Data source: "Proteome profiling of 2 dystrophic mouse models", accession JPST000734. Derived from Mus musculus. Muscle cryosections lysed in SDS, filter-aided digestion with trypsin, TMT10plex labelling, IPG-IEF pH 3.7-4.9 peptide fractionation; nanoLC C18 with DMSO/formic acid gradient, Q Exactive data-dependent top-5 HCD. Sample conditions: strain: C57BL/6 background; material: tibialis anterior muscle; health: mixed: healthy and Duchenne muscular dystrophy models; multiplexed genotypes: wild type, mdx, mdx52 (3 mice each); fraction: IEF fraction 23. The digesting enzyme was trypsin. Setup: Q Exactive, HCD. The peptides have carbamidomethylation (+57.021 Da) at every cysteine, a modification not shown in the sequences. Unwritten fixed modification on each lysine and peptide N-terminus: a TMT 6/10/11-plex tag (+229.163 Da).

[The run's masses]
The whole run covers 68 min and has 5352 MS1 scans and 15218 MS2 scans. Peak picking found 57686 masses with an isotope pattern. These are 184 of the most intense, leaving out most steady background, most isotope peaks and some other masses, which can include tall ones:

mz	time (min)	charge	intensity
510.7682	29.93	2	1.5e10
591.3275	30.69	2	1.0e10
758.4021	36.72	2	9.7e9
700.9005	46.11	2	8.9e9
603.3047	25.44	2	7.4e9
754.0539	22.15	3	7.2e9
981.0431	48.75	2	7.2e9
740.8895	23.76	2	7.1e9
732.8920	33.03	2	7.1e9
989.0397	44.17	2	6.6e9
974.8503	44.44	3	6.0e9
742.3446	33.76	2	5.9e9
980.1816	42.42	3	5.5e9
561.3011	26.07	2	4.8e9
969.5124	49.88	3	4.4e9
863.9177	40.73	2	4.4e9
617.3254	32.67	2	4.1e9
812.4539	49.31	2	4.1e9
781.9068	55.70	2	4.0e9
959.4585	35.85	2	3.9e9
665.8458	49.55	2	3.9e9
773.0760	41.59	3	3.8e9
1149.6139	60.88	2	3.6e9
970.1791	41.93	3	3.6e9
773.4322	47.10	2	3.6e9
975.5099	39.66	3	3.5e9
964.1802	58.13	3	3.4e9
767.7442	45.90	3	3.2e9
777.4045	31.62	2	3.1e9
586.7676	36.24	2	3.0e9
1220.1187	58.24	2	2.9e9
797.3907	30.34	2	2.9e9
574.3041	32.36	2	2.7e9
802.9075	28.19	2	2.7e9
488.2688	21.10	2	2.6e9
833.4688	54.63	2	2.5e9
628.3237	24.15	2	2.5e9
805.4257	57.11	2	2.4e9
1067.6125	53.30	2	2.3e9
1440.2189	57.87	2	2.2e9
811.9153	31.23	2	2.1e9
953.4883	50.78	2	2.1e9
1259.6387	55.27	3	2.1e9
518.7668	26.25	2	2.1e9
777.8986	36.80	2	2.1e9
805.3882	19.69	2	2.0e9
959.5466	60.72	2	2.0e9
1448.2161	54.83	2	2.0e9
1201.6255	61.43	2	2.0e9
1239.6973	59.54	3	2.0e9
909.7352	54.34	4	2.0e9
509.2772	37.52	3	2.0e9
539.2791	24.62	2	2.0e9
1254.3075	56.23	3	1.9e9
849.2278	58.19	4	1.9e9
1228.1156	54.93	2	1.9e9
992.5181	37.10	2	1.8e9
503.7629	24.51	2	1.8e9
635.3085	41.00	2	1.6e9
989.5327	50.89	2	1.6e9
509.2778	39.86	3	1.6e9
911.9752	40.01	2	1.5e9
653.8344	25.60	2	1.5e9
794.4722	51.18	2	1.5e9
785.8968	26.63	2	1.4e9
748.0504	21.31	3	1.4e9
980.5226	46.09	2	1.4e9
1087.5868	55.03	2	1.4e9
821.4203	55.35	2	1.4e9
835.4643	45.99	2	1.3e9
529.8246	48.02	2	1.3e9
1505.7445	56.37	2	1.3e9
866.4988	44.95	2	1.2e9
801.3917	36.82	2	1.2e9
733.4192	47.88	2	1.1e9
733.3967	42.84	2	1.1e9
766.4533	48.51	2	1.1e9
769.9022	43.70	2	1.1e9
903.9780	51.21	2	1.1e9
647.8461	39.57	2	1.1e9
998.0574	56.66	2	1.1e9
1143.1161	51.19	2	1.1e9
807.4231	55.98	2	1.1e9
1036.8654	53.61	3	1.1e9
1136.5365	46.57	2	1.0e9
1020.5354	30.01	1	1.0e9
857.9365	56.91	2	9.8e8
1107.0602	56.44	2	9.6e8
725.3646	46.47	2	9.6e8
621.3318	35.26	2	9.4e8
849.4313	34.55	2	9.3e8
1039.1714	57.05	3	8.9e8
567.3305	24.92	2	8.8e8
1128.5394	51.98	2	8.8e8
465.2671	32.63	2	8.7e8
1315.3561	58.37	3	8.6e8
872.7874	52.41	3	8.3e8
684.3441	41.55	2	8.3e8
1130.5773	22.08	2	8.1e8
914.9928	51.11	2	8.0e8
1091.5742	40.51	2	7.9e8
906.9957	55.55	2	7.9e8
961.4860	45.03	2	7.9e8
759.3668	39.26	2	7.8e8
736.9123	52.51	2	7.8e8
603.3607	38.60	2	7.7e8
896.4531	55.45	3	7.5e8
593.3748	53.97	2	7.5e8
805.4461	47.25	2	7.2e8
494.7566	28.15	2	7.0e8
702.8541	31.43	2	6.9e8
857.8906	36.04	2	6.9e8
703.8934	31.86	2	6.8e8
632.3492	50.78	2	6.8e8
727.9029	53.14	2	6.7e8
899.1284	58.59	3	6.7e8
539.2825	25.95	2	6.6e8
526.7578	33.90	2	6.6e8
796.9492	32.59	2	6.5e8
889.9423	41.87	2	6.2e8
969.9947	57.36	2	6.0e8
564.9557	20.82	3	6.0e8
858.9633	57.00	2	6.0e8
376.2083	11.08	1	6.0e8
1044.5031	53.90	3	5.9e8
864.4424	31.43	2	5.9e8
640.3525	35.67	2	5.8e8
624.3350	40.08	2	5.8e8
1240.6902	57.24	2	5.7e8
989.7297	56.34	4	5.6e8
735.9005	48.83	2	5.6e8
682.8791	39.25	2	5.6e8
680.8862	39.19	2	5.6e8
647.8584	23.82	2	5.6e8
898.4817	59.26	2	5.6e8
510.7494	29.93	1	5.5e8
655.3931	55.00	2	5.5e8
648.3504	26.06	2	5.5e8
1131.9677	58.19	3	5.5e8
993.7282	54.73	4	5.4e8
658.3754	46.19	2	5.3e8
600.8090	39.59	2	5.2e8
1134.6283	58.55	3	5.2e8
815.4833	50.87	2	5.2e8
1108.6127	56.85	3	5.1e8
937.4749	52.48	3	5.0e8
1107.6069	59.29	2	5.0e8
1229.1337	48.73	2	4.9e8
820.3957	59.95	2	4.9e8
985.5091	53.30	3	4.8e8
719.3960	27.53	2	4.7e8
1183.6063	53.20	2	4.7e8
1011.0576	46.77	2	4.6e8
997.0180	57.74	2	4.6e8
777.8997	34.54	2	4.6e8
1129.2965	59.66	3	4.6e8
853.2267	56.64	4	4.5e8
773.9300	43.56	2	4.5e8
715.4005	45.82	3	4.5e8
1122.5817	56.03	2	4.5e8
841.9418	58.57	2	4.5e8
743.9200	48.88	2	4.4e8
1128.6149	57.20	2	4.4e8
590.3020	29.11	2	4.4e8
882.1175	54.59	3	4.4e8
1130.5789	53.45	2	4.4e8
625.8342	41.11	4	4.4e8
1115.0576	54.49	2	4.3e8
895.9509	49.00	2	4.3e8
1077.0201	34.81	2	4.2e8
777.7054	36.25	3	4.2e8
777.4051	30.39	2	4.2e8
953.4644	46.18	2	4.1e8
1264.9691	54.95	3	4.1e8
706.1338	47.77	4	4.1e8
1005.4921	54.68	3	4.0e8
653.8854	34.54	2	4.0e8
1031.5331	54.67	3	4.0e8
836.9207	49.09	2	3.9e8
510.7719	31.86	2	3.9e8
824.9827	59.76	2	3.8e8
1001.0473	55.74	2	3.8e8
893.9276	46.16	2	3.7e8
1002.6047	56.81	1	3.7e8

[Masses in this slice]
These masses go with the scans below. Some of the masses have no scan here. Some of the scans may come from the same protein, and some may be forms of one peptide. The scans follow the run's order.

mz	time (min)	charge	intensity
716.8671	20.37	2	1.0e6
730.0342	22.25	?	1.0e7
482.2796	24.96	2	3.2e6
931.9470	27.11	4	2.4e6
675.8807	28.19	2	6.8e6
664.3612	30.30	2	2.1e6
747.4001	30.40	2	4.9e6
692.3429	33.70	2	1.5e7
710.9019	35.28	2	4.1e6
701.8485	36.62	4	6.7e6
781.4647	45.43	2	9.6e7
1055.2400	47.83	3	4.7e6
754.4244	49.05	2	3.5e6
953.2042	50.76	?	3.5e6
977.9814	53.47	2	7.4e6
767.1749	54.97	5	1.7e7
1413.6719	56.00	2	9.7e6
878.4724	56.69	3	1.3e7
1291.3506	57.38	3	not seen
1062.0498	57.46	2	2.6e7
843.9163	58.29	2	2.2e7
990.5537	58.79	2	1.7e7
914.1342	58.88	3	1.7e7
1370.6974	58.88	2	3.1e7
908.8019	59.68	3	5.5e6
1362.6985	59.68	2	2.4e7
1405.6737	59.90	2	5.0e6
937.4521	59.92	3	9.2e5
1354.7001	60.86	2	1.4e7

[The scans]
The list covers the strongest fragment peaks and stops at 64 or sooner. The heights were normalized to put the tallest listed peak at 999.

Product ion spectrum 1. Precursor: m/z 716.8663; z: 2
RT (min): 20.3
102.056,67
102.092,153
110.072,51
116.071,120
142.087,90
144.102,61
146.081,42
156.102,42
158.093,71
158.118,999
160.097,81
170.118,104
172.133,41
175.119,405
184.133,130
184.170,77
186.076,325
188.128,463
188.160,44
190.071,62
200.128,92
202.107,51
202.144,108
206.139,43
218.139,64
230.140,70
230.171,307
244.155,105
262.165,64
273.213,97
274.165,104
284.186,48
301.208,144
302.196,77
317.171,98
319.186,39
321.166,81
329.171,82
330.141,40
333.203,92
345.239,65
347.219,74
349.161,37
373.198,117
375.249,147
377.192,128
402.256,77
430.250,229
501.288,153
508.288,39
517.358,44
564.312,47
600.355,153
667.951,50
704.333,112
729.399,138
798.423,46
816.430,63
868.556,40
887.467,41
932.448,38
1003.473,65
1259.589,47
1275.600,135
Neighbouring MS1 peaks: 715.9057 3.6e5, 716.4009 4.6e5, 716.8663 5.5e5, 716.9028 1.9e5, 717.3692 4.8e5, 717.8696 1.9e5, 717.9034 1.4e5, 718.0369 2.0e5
Assignment: AEAVESAQAGDR (99%)
Interpreted peaks: imm E (102.056); y1-NH3 (158.093); y1 (175.119); intact tag (230.171); a1 (273.213); b1 (301.208); y3-NH3 (330.141); a2 (402.256); b2 (430.250); b3 (501.288); b4 (600.355); y7 (704.333); b5 (729.399); b6-H2O (798.423); b6 (816.430); b7 (887.467); y9 (932.448); y10 (1003.473)

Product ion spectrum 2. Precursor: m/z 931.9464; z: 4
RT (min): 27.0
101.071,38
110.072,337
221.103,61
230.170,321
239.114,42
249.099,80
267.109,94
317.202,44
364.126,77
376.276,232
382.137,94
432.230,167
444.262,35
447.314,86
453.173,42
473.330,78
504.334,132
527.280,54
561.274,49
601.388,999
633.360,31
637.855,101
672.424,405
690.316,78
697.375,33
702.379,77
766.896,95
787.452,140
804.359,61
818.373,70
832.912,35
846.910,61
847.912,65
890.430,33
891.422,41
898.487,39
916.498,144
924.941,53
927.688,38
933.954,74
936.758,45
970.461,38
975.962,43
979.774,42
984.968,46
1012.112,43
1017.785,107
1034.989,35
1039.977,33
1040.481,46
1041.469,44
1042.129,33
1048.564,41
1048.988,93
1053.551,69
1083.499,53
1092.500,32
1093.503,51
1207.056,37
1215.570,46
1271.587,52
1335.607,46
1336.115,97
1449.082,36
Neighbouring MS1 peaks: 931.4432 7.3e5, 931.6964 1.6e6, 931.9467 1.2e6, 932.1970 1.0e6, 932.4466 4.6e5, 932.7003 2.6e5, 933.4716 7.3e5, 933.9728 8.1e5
Assignment: SDEENLKEECSSTESTQQEHEDAPGAK with an M+2 precursor (98%)
Interpreted peaks: imm Q (101.071); imm H (110.072); intact tag (230.170); EH-CO internal (239.114); EH-H2O internal (249.099); EH internal (267.109); b1 (317.202); HED-H2O internal (364.126); y1 (376.276); HED internal (382.137); b2 (432.230); y2 (447.314); HEDA internal (453.173); y3 (504.334); y8(2+) (527.280); b3 (561.274); y4 (601.388); b7(2+) (637.855); y5 (672.424); b4 (690.316); b8(2+) (702.379); b9(2+) (766.896); y6 (787.452); b5 (804.359); b10(2+) (846.910); b11(2+) (890.430); y7-H2O (898.487); y7 (916.498); b12-H2O(2+) (924.941); b13-NH3(2+) (975.962); b22(3+) (1017.785); b14-H2O(2+) (1039.977); b14-NH3(2+) (1040.481); b23(3+) (1041.469); b14(2+) (1048.988); y8 (1053.551); b15-H2O(2+) (1083.499); b15(2+) (1092.500); b17(2+) (1207.056); b19(2+) (1335.607); b19(2+)+i (1336.115)

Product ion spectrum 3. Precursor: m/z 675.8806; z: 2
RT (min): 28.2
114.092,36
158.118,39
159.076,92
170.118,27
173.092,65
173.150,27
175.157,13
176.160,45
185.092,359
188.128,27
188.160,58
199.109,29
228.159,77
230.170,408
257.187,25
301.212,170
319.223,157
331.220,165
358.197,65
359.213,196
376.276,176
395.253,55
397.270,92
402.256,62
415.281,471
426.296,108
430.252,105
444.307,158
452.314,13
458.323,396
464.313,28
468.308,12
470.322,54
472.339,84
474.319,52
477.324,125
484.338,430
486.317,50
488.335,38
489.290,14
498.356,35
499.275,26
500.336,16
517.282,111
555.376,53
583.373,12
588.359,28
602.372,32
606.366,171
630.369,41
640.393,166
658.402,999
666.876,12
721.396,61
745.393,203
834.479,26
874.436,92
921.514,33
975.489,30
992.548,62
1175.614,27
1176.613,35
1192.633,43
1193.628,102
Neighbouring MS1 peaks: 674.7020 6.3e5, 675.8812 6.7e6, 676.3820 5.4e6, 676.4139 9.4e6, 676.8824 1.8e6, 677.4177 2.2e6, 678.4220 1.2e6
Assignment: EASLDETK (99%)
Interpreted peaks: intact tag (230.170); a1 (331.220); b1 (359.213); y1 (376.276); a2 (402.256); b2 (430.252); y2 (477.324); a3 (489.290); b3-H2O (499.275); b3 (517.282); y3-H2O (588.359); a4 (602.372); y3 (606.366); b4 (630.369); parent-H2O(2+) (666.876); y4 (721.396); b5 (745.393); y5 (834.479); b6 (874.436); y6 (921.514); b7 (975.489); y7 (992.548)

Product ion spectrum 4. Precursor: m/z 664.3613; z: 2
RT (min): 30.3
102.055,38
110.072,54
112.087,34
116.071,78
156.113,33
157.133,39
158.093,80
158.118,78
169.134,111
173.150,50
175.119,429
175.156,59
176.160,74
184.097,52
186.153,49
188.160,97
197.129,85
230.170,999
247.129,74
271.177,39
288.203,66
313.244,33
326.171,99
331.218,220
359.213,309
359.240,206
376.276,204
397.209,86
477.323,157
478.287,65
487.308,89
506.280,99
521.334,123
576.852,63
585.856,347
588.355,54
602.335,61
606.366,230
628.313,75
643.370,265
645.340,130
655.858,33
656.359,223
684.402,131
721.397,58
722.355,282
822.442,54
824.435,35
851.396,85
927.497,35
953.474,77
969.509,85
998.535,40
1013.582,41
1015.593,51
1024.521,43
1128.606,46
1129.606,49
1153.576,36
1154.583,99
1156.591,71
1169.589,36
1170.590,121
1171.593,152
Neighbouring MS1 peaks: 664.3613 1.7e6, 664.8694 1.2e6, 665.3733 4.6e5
Assignment: EFTDETK (99%)
Interpreted peaks: imm E (102.055); intact tag (230.170); a1 (331.218); b1 (359.213); y1 (376.276); y2 (477.323); a2 (478.287); b2 (506.280); y3-H2O (588.355); y3 (606.366); y4 (721.397); b4 (722.355); y5 (822.442); b5 (851.396); y6 (969.509)

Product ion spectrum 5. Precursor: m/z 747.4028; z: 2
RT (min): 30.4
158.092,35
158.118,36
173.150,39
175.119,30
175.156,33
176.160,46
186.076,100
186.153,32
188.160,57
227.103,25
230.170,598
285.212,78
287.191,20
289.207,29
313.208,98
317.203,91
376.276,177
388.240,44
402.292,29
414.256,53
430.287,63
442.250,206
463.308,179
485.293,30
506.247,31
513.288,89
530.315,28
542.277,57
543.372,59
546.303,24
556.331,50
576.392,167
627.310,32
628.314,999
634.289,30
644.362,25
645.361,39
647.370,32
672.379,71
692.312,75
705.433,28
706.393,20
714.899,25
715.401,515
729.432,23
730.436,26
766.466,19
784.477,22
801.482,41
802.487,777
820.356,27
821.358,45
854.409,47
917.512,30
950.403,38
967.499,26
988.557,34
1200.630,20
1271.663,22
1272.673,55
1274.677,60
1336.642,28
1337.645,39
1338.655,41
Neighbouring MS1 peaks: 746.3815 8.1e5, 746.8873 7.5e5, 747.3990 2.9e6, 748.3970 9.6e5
Assignment: M(+15.99)EADPELSK (99%)
Interpreted peaks: intact tag (230.170); y1 (376.276); b2-CH4SO (442.250); y2 (463.308); b2 (506.247); b3-CH4SO (513.288); y3 (576.392); b4-CH4SO (628.314); b4 (692.312); y4 (705.433); parent-CH4SO(2+) (715.401); y5-H2O (784.477); y5 (802.487); b6-CH4SO (854.409); y6 (917.512); b7-CH4SO (967.499); y7 (988.557)
Probable second peptide in the scan: SLLEGEGSSGGGGR, 2+, precursor 746.38. Ions: y1 (175.119); b2 (430.287); b3 (543.372); y8 (634.289); b5 (729.432); y10 (820.356)

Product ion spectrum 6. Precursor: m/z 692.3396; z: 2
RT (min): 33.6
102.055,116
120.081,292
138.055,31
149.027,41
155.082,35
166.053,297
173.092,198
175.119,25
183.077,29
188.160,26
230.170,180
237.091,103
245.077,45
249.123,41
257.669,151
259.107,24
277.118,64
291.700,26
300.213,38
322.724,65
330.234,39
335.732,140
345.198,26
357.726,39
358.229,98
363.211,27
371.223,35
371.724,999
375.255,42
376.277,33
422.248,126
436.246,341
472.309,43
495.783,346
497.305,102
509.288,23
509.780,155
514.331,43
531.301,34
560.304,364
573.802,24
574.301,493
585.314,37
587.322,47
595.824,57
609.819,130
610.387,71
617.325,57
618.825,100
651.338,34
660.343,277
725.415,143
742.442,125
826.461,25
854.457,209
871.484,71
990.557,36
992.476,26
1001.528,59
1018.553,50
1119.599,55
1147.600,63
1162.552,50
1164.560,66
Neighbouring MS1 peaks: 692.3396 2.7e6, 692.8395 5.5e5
Assignment: QRIDEFEAM(+15.99) (90%)
Interpreted peaks: imm E (102.055); imm F (120.081); y1 (166.053); y2-CH4SO (173.092); intact tag (230.170); y2 (237.091); DE internal (245.077); EF-CO internal (249.123); EF-H2O internal (259.107); EF internal (277.118); a1 (330.234); b1 (358.229); b4-NH3(2+) (363.211); b4(2+) (371.724); b5(2+) (436.246); b2-NH3 (497.305); b6(2+) (509.780); b2 (514.331); b7(2+) (574.301); b8(2+) (609.819); b3-NH3 (610.387); parent-CH4SO(2+) (660.343); b4-NH3 (725.415); b4 (742.442); b5-NH3 (854.457); b5 (871.484); a6 (990.557); b6-NH3 (1001.528); b6 (1018.553); a7 (1119.599); b7 (1147.600)

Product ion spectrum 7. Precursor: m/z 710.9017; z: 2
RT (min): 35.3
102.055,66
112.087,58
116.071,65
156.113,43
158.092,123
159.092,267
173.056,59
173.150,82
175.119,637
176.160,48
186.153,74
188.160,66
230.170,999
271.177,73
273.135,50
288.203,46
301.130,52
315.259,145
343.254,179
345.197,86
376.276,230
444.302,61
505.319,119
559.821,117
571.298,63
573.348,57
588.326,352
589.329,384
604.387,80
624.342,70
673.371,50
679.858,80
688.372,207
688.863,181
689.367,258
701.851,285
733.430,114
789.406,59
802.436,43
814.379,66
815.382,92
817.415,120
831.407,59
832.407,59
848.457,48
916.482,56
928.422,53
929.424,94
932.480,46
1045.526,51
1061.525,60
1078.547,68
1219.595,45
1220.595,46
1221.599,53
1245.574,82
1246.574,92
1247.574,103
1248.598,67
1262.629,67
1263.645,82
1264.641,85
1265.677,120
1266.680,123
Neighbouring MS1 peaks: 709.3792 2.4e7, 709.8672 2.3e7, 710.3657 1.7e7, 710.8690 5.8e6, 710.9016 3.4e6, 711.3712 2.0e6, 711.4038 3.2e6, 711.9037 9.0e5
Assignment: LTEDEVEK (99%)
Interpreted peaks: imm E (102.055); intact tag (230.170); a1 (315.259); b1 (343.254); y1 (376.276); b2 (444.302); y2 (505.319); b3 (573.348); y3 (604.387); b4 (688.372); y4 (733.430); b5 (817.415); y5 (848.457); b6 (916.482); b7 (1045.526); y7-NH3 (1061.525); y7 (1078.547)

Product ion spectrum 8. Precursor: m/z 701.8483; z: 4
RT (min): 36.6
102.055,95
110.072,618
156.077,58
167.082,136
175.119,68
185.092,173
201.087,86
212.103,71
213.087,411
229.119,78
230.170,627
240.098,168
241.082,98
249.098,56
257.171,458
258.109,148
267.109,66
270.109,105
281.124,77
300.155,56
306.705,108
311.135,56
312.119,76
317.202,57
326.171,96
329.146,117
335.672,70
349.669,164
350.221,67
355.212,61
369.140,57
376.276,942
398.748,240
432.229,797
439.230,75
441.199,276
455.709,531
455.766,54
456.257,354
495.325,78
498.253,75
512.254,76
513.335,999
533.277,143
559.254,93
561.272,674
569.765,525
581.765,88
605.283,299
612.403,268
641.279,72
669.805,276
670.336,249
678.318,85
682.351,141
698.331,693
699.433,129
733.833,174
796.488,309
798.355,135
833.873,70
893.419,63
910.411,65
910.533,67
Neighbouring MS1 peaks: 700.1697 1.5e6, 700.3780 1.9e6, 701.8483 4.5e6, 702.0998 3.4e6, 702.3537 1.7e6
Assignment: SDEHPDLDAEQEALDNPSVHK (99%)
Interpreted peaks: imm E (102.055); imm H (110.072); PS-H2O internal (167.082); PS internal (185.092); AE internal (201.087); NP internal (212.103); PD internal (213.087); DL internal (229.119); intact tag (230.170); EQ-H2O internal (240.098); EH-H2O internal (249.098); y2(2+) (257.171); EQ internal (258.109); EH internal (267.109); LDA internal (300.155); y3(2+) (306.705); AEQ-H2O internal (311.135); b1 (317.202); PDL internal (326.171); AEQ internal (329.146); b4(2+) (349.669); y4(2+) (350.221); y1 (376.276); y5(2+) (398.748); b2 (432.229); PDLD internal (441.199); b6(2+) (455.709); y6(2+) (455.766); y2-H2O (495.325); b7(2+) (512.254); y2 (513.335); a3 (533.277); b3 (561.272); b8(2+) (569.765); b9(2+) (605.283); y3 (612.403); PDLDAE internal (641.279); b10(2+) (669.805); a4 (670.336); b4 (698.331); y4 (699.433); b11(2+) (733.833); y5 (796.488); b12(2+) (798.355); b13(2+) (833.873); b6 (910.411); y6 (910.533)

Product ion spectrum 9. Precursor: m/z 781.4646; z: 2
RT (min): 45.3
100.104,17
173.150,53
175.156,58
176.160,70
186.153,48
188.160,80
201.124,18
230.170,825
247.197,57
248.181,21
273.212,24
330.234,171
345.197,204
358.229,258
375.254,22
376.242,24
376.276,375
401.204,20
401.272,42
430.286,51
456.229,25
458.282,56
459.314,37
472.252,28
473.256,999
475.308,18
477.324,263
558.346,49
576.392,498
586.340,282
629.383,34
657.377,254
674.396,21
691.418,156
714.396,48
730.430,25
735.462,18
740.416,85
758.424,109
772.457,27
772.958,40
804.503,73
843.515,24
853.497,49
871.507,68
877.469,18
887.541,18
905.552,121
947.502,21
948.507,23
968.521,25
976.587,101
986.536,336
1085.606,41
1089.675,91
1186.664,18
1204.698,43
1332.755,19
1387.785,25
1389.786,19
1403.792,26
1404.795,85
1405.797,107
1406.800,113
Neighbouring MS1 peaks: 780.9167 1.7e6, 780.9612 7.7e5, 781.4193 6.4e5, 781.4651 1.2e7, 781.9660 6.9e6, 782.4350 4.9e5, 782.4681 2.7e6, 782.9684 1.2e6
Assignment: QDLATLDVTK (99%)
Interpreted peaks: VT internal (201.124); intact tag (230.170); a1 (330.234); b1 (358.229); y1 (376.276); DLAT internal (401.204); b2-NH3 (456.229); y2-H2O (459.314); b2 (473.256); y2 (477.324); a3 (558.346); y3 (576.392); b3 (586.340); a4 (629.383); b4 (657.377); y4-NH3 (674.396); y4 (691.418); a5 (730.430); b5-H2O (740.416); b5 (758.424); parent-H2O(2+) (772.457); parent-NH3(2+) (772.958); y5 (804.503); a6 (843.515); b6-H2O (853.497); b6 (871.507); y6-H2O (887.541); y6 (905.552); b7-H2O (968.521); y7 (976.587); b7 (986.536); b8 (1085.606); y8 (1089.675); y9 (1204.698)

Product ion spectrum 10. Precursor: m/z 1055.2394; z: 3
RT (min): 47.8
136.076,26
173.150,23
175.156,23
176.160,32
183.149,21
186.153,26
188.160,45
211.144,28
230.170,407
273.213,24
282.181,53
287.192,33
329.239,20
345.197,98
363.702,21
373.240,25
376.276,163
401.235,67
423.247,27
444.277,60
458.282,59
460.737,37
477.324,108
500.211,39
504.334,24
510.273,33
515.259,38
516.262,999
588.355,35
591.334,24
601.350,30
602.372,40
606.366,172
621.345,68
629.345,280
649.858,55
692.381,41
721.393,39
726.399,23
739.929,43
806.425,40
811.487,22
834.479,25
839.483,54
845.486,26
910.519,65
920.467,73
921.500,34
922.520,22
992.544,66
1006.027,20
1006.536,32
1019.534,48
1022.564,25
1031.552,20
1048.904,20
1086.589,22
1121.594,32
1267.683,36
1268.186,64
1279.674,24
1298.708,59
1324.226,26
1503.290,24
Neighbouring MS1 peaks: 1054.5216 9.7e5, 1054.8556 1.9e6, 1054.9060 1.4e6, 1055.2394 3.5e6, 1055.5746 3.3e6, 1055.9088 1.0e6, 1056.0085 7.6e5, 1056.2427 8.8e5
Assignment: GNDIPLALESTNTEKEASLDETK with an M+1 precursor (98%)
Interpreted peaks: IP-CO internal (183.149); IP internal (211.144); intact tag (230.170); PLA internal (282.181); b1 (287.192); a2 (373.240); y1 (376.276); b2 (401.235); y2 (477.324); b3 (516.262); y3-H2O (588.355); a4 (601.350); y3 (606.366); b4 (629.345); y4 (721.393); b5 (726.399); y9(2+) (739.929); a6 (811.487); y5 (834.479); b6 (839.483); b7 (910.519); y6 (921.500); y7 (992.544); y14(2+) (1006.027); y14(2+)+i (1006.536); parent-H2O(3+) (1048.904); y8 (1121.594); y19(2+) (1267.683); y19(2+)+i (1268.186); y20(2+) (1324.226)

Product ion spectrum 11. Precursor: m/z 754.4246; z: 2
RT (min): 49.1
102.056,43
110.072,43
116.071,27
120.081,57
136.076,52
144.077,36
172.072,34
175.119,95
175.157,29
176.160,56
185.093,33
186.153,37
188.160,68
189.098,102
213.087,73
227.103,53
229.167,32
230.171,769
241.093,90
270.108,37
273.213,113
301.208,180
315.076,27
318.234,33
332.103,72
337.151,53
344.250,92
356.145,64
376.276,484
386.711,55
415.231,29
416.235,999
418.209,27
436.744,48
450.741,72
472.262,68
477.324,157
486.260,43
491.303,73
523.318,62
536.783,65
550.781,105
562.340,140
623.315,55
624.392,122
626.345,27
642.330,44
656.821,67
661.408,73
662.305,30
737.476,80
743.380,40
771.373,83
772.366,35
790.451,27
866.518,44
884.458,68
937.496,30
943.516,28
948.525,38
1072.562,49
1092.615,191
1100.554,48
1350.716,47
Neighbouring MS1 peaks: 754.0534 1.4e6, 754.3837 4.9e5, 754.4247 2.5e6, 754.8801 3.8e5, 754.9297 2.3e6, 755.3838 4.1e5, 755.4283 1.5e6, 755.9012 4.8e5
Assignment: ADPEELFTK (99%)
Interpreted peaks: imm E (102.056); imm F (120.081); DP-CO internal (185.093); DP internal (213.087); PE internal (227.103); intact tag (230.171); a1 (273.213); b1 (301.208); PEE internal (356.145); y1 (376.276); b2 (416.235); y2 (477.324); y3 (624.392); b4 (642.330); y4 (737.476); a5 (743.380); b5 (771.373); y5 (866.518); b6 (884.458); y7 (1092.615)
Probable second peptide in the scan: QREEQAEPDGTEVADK, 3+, precursor 754.05. Ions: y2 (491.303); y3 (562.340); y4 (661.408); y5 (790.451); y7 (948.525); b7 (1100.554)

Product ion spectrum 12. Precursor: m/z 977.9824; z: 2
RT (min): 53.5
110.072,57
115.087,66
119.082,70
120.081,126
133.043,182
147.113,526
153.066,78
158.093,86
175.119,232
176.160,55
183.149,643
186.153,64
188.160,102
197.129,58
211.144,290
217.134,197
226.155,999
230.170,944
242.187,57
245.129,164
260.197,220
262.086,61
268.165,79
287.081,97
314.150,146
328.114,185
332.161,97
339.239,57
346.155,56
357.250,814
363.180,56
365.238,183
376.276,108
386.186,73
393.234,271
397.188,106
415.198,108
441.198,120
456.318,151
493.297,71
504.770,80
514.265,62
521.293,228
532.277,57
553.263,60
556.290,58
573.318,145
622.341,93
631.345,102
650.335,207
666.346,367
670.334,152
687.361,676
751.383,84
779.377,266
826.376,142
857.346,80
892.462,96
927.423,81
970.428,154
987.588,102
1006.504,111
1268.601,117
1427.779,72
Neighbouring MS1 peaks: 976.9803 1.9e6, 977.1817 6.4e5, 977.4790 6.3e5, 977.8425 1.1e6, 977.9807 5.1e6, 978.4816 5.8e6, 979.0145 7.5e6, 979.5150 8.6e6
Assignment: YQEELNFDNPLGMR (99%)
Interpreted peaks: imm F (120.081); y1-NH3 (158.093); y1 (175.119); intact tag (230.170); PLG internal (268.165); y3-NH3 (346.155); y3 (363.180); a1 (365.238); b1 (393.234); a2 (493.297); b2 (521.293); y5-NH3 (556.290); y5 (573.318); a3 (622.341); b3 (650.335); y6-NH3 (670.334); y6 (687.361); a4 (751.383); b4 (779.377); b5 (892.462); b6 (1006.504); b8 (1268.601)

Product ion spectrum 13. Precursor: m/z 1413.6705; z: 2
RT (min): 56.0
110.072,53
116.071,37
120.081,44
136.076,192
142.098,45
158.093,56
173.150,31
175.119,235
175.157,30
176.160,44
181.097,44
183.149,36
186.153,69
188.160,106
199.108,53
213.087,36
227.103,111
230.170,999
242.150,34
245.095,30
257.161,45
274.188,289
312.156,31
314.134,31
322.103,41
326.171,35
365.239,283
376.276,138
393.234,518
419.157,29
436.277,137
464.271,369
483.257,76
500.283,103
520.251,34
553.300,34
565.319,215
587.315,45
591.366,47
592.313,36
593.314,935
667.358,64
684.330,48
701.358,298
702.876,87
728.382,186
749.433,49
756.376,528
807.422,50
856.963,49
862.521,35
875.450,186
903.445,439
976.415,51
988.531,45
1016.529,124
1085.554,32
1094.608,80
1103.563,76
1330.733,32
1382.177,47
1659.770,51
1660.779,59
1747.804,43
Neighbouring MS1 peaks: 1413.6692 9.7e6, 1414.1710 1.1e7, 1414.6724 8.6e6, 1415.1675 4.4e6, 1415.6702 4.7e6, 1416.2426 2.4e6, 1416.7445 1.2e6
Assignment: YAEYFISPM(+15.99)LQYVCDNSPEVR (99%)
Interpreted peaks: imm F (120.081); imm Y (136.076); y1-NH3 (158.093); y1 (175.119); PE-CO internal (199.108); PE internal (227.103); intact tag (230.170); LQ internal (242.150); PM(+15.99) internal (245.095); y2-NH3 (257.161); y2 (274.188); SPE internal (314.134); PEV internal (326.171); a1 (365.239); b1 (393.234); a2 (436.277); b2 (464.271); y4-NH3 (483.257); y4 (500.283); a3 (565.319); y5 (587.315); b3 (593.314); y6-NH3 (684.330); y6 (701.358); a4 (728.382); b4 (756.376); a5 (875.450); b5 (903.445); y8 (976.415); a6 (988.531); b6 (1016.529); b7-H2O (1085.554); b7 (1103.563); y14-CH4SO (1659.770); y14-CH4SO+i (1660.779)

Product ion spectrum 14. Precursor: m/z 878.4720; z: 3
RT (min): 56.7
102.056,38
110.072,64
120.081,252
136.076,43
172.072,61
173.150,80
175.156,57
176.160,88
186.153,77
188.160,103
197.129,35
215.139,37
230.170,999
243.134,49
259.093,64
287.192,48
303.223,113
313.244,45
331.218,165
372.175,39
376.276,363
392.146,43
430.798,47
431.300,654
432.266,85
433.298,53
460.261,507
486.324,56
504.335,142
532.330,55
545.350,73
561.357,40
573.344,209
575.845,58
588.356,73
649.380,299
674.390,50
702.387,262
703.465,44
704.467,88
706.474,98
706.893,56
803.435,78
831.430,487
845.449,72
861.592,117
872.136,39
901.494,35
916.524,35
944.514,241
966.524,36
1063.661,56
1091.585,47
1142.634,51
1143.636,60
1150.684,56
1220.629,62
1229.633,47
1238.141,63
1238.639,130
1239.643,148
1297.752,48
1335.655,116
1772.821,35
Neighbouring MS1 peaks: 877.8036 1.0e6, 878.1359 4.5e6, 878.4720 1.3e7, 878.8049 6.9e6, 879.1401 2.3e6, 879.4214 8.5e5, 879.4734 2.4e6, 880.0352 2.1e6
Assignment: TEIEEIFEDFSSDKQK with an M+1 precursor (99%)
Interpreted peaks: imm E (102.056); imm F (120.081); EI-CO internal (215.139); intact tag (230.170); EI internal (243.134); EE internal (259.093); a1 (303.223); b1 (331.218); EIE internal (372.175); y1 (376.276); FED internal (392.146); y3(2+) (431.300); a2 (432.266); b2 (460.261); y2-H2O (486.324); y2 (504.335); y5(2+) (532.330); a3 (545.350); b3 (573.344); y6(2+) (575.845); y7(2+) (649.380); a4 (674.390); b4 (702.387); y8(2+) (706.893); a5 (803.435); b5 (831.430); y3 (861.592); parent-H2O(3+) (872.136); y11(2+) (901.494); a6 (916.524); b6 (944.514); y5 (1063.661); b7 (1091.585); y6 (1150.684); b8 (1220.629); y7 (1297.752); b9 (1335.655)

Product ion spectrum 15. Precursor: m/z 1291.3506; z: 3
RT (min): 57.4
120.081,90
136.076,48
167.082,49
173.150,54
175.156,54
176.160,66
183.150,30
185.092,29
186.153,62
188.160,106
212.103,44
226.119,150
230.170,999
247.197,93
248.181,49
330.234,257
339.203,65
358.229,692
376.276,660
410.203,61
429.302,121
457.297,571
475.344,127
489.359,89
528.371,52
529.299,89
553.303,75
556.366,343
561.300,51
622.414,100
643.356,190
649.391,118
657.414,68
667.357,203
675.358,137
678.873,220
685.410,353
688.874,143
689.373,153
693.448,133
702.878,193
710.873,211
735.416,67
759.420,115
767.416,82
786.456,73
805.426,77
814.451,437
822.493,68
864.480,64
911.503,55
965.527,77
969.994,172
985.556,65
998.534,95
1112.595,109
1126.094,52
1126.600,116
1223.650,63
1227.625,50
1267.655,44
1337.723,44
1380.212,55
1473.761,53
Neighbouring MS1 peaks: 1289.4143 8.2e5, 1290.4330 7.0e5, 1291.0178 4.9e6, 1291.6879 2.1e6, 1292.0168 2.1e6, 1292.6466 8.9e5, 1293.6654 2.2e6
Assignment: QVVEEPSPQLPADKFSADFVDFTSQCLK with an M+2 precursor (98%)
Interpreted peaks: imm F (120.081); PS-H2O internal (167.082); PS internal (185.092); PQ internal (226.119); intact tag (230.170); a1 (330.234); PQL internal (339.203); b1 (358.229); y1 (376.276); PSPQ internal (410.203); a2 (429.302); b2 (457.297); y2 (489.359); a3 (528.371); b3 (556.366); y3 (649.391); a4 (657.414); b4 (685.410); a5 (786.456); b5 (814.451); y5 (864.480); b6 (911.503); y6 (965.527); b7 (998.534); y7 (1112.595); y15(2+) (1126.094); y15(2+)+i (1126.600); b9 (1223.650); y8 (1227.625); y18(2+) (1267.655); y10 (1473.761)

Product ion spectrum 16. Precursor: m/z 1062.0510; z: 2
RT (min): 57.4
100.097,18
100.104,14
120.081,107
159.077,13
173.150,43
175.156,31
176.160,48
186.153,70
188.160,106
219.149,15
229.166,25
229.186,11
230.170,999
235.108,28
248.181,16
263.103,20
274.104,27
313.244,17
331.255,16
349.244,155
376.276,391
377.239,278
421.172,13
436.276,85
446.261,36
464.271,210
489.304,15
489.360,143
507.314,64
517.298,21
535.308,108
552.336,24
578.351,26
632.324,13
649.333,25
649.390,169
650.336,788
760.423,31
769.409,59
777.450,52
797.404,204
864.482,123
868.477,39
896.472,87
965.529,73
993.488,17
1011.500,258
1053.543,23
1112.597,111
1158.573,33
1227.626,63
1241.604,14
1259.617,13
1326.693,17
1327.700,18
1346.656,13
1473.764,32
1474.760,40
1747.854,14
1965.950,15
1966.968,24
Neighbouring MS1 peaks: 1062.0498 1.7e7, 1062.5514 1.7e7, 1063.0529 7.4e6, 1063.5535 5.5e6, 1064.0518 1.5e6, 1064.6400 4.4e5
Assignment: FSADFVDFTSQCLK (99%)
Interpreted peaks: imm F (120.081); SA internal (159.077); intact tag (230.170); DF-CO internal (235.108); DF internal (263.103); SAD internal (274.104); a1 (349.244); y1 (376.276); b1 (377.239); SADF internal (421.172); a2 (436.276); b2-H2O (446.261); b2 (464.271); y2 (489.360); a3 (507.314); b3-H2O (517.298); b3 (535.308); b4-H2O (632.324); y3 (649.390); b4 (650.336); y4-NH3 (760.423); a5 (769.409); y4 (777.450); b5 (797.404); y5 (864.482); a6 (868.477); b6 (896.472); y6 (965.529); b7-H2O (993.488); b7 (1011.500); parent-NH3(2+) (1053.543); y7 (1112.597); b8 (1158.573); y8 (1227.626); b9-H2O (1241.604); b9 (1259.617); y9 (1326.693); y9+i (1327.700); b10 (1346.656); y10 (1473.764); y10+i (1474.760)

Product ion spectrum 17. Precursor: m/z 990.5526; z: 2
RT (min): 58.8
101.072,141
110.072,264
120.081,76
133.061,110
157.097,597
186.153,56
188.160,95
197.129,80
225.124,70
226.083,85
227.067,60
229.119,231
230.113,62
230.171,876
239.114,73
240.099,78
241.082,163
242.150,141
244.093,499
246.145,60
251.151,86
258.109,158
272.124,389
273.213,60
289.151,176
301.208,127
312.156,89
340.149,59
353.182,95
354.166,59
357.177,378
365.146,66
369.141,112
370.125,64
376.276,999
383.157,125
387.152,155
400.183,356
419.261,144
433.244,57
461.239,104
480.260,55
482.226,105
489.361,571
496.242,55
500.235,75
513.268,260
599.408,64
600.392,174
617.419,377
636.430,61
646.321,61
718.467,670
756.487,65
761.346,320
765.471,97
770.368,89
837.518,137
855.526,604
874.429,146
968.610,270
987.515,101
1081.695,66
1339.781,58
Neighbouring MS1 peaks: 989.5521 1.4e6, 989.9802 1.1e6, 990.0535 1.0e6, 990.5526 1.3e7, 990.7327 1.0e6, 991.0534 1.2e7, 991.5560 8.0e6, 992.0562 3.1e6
Assignment: ACANDLLIDEFLK (99%)
Interpreted peaks: imm F (120.081); intact tag (230.171); a1 (273.213); b1 (301.208); y1 (376.276); a2 (433.244); b2 (461.239); y2 (489.361); y3 (636.430); b4 (646.321); b5 (761.346); y4 (765.471); b6 (874.429); b7 (987.515)

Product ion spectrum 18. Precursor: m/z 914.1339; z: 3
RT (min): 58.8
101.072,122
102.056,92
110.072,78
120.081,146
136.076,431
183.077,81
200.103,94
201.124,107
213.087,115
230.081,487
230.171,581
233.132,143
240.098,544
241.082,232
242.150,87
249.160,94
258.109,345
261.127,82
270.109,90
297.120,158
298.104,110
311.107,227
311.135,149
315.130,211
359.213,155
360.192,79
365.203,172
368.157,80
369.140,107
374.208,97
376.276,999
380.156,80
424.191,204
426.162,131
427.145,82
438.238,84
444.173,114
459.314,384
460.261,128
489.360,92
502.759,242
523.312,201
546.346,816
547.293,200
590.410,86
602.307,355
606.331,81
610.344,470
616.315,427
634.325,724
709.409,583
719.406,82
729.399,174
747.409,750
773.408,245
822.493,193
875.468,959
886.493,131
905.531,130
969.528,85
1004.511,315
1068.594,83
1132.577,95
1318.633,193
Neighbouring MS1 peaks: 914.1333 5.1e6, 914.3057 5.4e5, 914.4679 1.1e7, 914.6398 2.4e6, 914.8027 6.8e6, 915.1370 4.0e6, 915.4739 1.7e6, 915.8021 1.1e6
Assignment: ETSSLQEQADILYM(+15.99)LYSM(+15.99)K (99%)
Interpreted peaks: imm Q (101.072); imm E (102.056); imm Y (136.076); QA internal (200.103); SL internal (201.124); intact tag (230.171); M(+15.99)L-CO internal (233.132); QE-H2O internal (240.098); LQ internal (242.150); QE internal (258.109); M(+15.99)L internal (261.127); YM(+15.99) internal (311.107); QAD internal (315.130); b1 (359.213); y1 (376.276); LYM(+15.99) internal (424.191); EQAD internal (444.173); y2-CH4SO (459.314); b2 (460.261); y2 (523.312); y3-CH4SO (546.346); b3 (547.293); a4 (606.331); y3 (610.344); b4-H2O (616.315); b4 (634.325); y4-CH4SO (709.409); b5-H2O (729.399); b5 (747.409); y4 (773.408); y5-CH4SO (822.493); b6 (875.468); y5 (886.493); y6-CH4SO (969.528); b7 (1004.511); b8 (1132.577); b10 (1318.633)

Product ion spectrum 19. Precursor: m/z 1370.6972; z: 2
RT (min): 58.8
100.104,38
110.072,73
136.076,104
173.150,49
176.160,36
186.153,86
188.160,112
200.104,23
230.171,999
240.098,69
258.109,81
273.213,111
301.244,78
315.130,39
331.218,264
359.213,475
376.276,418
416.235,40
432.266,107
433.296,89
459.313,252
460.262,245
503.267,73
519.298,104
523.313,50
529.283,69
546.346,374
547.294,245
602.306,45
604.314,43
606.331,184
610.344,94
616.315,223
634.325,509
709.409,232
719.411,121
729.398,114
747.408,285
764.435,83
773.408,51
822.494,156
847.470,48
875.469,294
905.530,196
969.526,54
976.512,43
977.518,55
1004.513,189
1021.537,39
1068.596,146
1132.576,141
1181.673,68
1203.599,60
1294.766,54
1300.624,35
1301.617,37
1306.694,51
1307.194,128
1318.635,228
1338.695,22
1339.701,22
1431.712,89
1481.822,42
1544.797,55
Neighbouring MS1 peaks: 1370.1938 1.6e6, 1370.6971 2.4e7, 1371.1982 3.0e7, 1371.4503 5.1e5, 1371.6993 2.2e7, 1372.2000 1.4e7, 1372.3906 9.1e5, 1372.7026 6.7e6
Same neutral mass as scan 18, at another charge and at about the same time. Shared peaks include scan 18's b6, b7, b8, b10, y1, y2, y3 and y4.
Assignment: ETSSLQEQADILYM(+15.99)LYSM(+15.99)K (99%)
Interpreted peaks: imm Y (136.076); QA internal (200.104); intact tag (230.171); QE-H2O internal (240.098); QE internal (258.109); QAD internal (315.130); a1 (331.218); b1 (359.213); y1 (376.276); a2 (432.266); y2-CH4SO (459.313); b2 (460.262); a3 (519.298); y2 (523.313); b3-H2O (529.283); y3-CH4SO (546.346); b3 (547.294); a4 (606.331); y3 (610.344); b4-H2O (616.315); b4 (634.325); y4-CH4SO (709.409); a5 (719.411); b5-H2O (729.398); b5 (747.408); y4 (773.408); y5-CH4SO (822.494); a6 (847.470); b6 (875.469); y6-CH4SO (969.526); a7 (976.512); b7 (1004.513); b8 (1132.576); b9 (1203.599); b10-H2O (1300.624); b10-NH3 (1301.617); b10 (1318.635); parent-CH4SO(2+) (1338.695); b11 (1431.712); b12 (1544.797)

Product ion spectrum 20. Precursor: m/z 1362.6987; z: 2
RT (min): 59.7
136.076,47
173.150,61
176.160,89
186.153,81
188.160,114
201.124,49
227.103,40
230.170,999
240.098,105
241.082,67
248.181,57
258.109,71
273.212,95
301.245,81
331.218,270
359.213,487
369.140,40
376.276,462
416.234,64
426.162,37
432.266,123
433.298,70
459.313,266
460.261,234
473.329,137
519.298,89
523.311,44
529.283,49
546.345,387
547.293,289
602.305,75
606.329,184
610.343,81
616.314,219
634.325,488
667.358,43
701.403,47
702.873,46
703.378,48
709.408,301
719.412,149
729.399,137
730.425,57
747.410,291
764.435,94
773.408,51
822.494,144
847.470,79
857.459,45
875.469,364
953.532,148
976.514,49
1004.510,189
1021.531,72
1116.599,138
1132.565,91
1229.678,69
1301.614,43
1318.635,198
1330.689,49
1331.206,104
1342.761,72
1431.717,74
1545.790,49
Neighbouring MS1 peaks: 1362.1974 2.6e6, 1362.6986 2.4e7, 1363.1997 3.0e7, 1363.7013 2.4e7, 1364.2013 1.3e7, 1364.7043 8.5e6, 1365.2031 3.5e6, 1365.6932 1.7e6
Against scan 19, this peptide measures about 16.00 Da lighter. Shared peaks include that scan's b7, b8, b10, b11, y1, y2, y3 and y4.
Assignment: ETSSLQEQADILYMLYSM(+15.99)K (99%)
Interpreted peaks: imm Y (136.076); SL internal (201.124); intact tag (230.170); QE-H2O internal (240.098); QE internal (258.109); a1 (331.218); b1 (359.213); y1 (376.276); a2 (432.266); y2-CH4SO (459.313); b2 (460.261); a3 (519.298); y2 (523.311); b3-H2O (529.283); y3-CH4SO (546.345); b3 (547.293); a4 (606.329); y3 (610.343); b4-H2O (616.314); b4 (634.325); y4-CH4SO (709.408); a5 (719.412); b5-H2O (729.399); b5 (747.410); y4 (773.408); y5-CH4SO (822.494); a6 (847.470); b6-H2O (857.459); b6 (875.469); y6-CH4SO (953.532); a7 (976.514); b7 (1004.510); y7-CH4SO (1116.599); b8 (1132.565); y8-CH4SO (1229.678); b10-NH3 (1301.614); b10 (1318.635); y9-CH4SO (1342.761); b11 (1431.717)

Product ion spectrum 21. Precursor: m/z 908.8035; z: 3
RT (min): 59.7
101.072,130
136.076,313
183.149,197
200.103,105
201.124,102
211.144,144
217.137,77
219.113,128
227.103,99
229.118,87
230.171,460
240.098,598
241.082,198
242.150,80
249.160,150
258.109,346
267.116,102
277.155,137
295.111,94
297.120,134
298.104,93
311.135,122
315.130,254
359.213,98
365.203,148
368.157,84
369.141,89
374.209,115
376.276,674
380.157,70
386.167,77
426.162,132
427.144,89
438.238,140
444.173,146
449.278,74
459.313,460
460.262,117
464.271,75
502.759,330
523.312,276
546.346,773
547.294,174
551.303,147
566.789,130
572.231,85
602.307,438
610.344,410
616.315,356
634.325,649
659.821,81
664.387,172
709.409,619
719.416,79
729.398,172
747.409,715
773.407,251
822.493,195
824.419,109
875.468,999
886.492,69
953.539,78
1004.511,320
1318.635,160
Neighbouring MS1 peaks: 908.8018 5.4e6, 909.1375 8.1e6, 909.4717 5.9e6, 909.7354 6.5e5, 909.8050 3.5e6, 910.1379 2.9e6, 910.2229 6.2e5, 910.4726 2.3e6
Same neutral mass as scan 20, at another charge and at about the same time. Recurring here: scan 20's b5, b6, b7, b10, y1, y2, y3 and y4.
Assignment: ETSSLQEQADILYMLYSM(+15.99)K (99%)
Interpreted peaks: imm Q (101.072); imm Y (136.076); intact tag (230.171); QAD internal (315.130); b1 (359.213); QEQ-H2O internal (368.157); y1 (376.276); QEQ internal (386.167); EQAD internal (444.173); y2-CH4SO (459.313); b2 (460.262); y2 (523.312); y3-CH4SO (546.346); b3 (547.294); y3 (610.344); b4-H2O (616.315); b4 (634.325); y4-CH4SO (709.409); a5 (719.416); b5-H2O (729.398); b5 (747.409); y4 (773.407); y5-CH4SO (822.493); b6 (875.468); y5 (886.492); y6-CH4SO (953.539); b7 (1004.511); b10 (1318.635)

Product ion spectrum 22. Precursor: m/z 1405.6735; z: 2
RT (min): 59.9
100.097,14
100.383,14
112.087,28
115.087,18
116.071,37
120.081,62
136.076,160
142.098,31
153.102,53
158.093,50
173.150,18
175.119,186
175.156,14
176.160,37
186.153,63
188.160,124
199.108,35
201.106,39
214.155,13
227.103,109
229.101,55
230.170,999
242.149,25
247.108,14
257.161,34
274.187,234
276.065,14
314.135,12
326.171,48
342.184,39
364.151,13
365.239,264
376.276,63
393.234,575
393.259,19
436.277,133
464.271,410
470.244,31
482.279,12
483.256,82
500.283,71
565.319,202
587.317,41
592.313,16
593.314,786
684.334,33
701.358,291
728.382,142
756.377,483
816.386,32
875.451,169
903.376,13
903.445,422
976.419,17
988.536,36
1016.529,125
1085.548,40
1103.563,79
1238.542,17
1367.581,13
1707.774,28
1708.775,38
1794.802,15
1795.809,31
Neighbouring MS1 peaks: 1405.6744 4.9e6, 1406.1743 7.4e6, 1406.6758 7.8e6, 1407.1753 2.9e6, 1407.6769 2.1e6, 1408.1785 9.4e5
Compared with scan 13, the neutral mass is about 15.99 Da lighter. The peaks in common include scan 13's b6, b7, y1, y2, y4, y5, y6 and y8.
Assignment: YAEYFISPMLQYVCDNSPEVR (99%)
Interpreted peaks: imm R-NH3 (112.087); imm F (120.081); imm Y (136.076); y1-NH3 (158.093); y1 (175.119); PE-CO internal (199.108); PM-CO internal (201.106); LQ-CO internal (214.155); PE internal (227.103); PM internal (229.101); intact tag (230.170); LQ internal (242.149); y2-NH3 (257.161); y2 (274.187); CD internal (276.065); SPE internal (314.135); PEV internal (326.171); PML internal (342.184); AEY internal (364.151); a1 (365.239); b1 (393.234); a2 (436.277); b2 (464.271); PMLQ internal (470.244); y4-NH3 (483.256); y4 (500.283); a3 (565.319); y5 (587.317); b3 (593.314); y6-NH3 (684.334); y6 (701.358); a4 (728.382); b4 (756.377); y7 (816.386); a5 (875.451); b5 (903.445); y8 (976.419); a6 (988.536); b6 (1016.529); b7-H2O (1085.548); b7 (1103.563); y10 (1238.542); y14 (1707.774); y14+i (1708.775); y15 (1794.802); y15+i (1795.809)

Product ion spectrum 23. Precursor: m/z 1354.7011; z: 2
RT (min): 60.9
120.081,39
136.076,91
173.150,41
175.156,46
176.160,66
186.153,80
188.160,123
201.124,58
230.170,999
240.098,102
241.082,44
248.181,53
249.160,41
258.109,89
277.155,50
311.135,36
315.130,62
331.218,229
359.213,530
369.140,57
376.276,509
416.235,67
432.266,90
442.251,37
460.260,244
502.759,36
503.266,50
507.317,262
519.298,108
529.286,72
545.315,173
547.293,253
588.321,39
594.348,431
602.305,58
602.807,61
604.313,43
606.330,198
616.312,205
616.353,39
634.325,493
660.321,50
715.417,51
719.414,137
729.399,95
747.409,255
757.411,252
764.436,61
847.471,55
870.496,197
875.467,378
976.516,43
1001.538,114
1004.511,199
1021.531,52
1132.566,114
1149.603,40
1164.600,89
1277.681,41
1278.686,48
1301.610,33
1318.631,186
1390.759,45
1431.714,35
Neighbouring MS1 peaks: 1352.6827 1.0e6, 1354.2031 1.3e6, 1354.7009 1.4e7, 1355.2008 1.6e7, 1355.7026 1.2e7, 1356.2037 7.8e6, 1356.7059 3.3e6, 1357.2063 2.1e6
Relative to scan 20, this peptide measures about 16.00 Da lighter. The peaks in common include that scan's b4, b5, b6, b7, b8, b10, b11 and y1. Moved by the same mass: that scan's y2 to 507.317, y3 to 594.348, y4 to 757.411.
Assignment: ETSSLQEQADILYMLYSMK (99%)
Interpreted peaks: imm Y (136.076); SL internal (201.124); intact tag (230.170); QE-H2O internal (240.098); LY-CO internal (249.160); QE internal (258.109); LY internal (277.155); QAD internal (315.130); a1 (331.218); b1 (359.213); y1 (376.276); a2 (432.266); b2-H2O (442.251); b2 (460.260); y2 (507.317); a3 (519.298); b3-H2O (529.286); b3 (547.293); y3 (594.348); a4 (606.330); b4-H2O (616.312); b4 (634.325); a5 (719.414); b5-H2O (729.399); b5 (747.409); y4 (757.411); a6 (847.471); y5 (870.496); b6 (875.467); a7 (976.516); y6 (1001.538); b7 (1004.511); b8 (1132.566); y7 (1164.600); y8 (1277.681); y8+i (1278.686); b10-NH3 (1301.610); b10 (1318.631); y9 (1390.759); b11 (1431.714)

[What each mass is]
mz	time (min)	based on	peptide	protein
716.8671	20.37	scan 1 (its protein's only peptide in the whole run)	AEAVESAQAGDR	Mcm6 (rests on one peptide)
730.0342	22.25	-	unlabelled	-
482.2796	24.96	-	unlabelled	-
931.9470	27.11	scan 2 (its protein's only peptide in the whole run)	SDEENLKEECSSTESTQQEHEDAPGAK with an M+2 precursor	Phldb1 (rests on one peptide)
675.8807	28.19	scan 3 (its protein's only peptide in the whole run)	EASLDETK	Huwe1 (rests on one peptide)
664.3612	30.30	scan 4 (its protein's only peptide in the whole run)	EFTDETK	Fhip1a (rests on one peptide)
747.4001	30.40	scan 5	M(+15.99)EADPELSK	Snrnp200
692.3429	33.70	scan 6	QRIDEFEAM(+15.99)	Rdx (or a close relative)
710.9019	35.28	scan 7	LTEDEVEK	Myl3
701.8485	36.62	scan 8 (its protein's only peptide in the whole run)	SDEHPDLDAEQEALDNPSVHK	Gtdc1 (rests on one peptide)
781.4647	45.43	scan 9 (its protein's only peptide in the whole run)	QDLATLDVTK	Eif2s3x (or a close relative) (rests on one peptide)
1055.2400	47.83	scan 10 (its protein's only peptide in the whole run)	GNDIPLALESTNTEKEASLDETK with an M+1 precursor	Huwe1 (rests on one peptide)
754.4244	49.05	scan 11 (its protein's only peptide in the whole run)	ADPEELFTK	Stk24 (or a close relative) (rests on one peptide)
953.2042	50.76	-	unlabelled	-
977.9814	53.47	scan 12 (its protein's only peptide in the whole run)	YQEELNFDNPLGMR	Usp15 (rests on one peptide)
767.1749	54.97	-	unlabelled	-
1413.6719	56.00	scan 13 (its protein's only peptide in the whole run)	YAEYFISPM(+15.99)LQYVCDNSPEVR	Ipo5 (rests on one peptide)
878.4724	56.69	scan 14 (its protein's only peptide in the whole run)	TEIEEIFEDFSSDKQK with an M+1 precursor	Plcd4 (rests on one peptide)
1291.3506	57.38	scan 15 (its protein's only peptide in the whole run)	QVVEEPSPQLPADKFSADFVDFTSQCLK with an M+2 precursor	Map2k6 (rests on one peptide)
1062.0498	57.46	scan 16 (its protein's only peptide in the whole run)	FSADFVDFTSQCLK	Map2k6 (rests on one peptide)
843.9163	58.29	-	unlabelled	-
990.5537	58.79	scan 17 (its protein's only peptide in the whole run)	ACANDLLIDEFLK	Map3k5 (rests on one peptide)
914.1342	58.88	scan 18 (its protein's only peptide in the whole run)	ETSSLQEQADILYM(+15.99)LYSM(+15.99)K	Phka1 (rests on one peptide)
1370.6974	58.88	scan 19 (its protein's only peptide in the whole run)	ETSSLQEQADILYM(+15.99)LYSM(+15.99)K	Phka1 (rests on one peptide)
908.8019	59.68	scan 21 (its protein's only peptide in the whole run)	ETSSLQEQADILYMLYSM(+15.99)K	Phka1 (rests on one peptide)
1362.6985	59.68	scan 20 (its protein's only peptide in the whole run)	ETSSLQEQADILYMLYSM(+15.99)K	Phka1 (rests on one peptide)
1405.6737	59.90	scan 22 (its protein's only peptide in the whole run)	YAEYFISPMLQYVCDNSPEVR	Ipo5 (rests on one peptide)
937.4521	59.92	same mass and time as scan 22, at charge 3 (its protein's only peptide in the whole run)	YAEYFISPMLQYVCDNSPEVR	Ipo5 (rests on one peptide)
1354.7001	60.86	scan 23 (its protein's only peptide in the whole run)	ETSSLQEQADILYMLYSMK	Phka1 (rests on one peptide)

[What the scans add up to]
- Scans 3 and 10: 2 peptides of E3 ubiquitin-protein ligase HUWE1 (Huwe1, Q7TMY8). These scans cover residues 1719-1741 of its 4377 residues.
- Scans 15 and 16: 2 peptides of Dual specificity mitogen-activated protein kinase kinase 6 (Map2k6, P70236). These scans cover residues 269-296 of its 334 residues.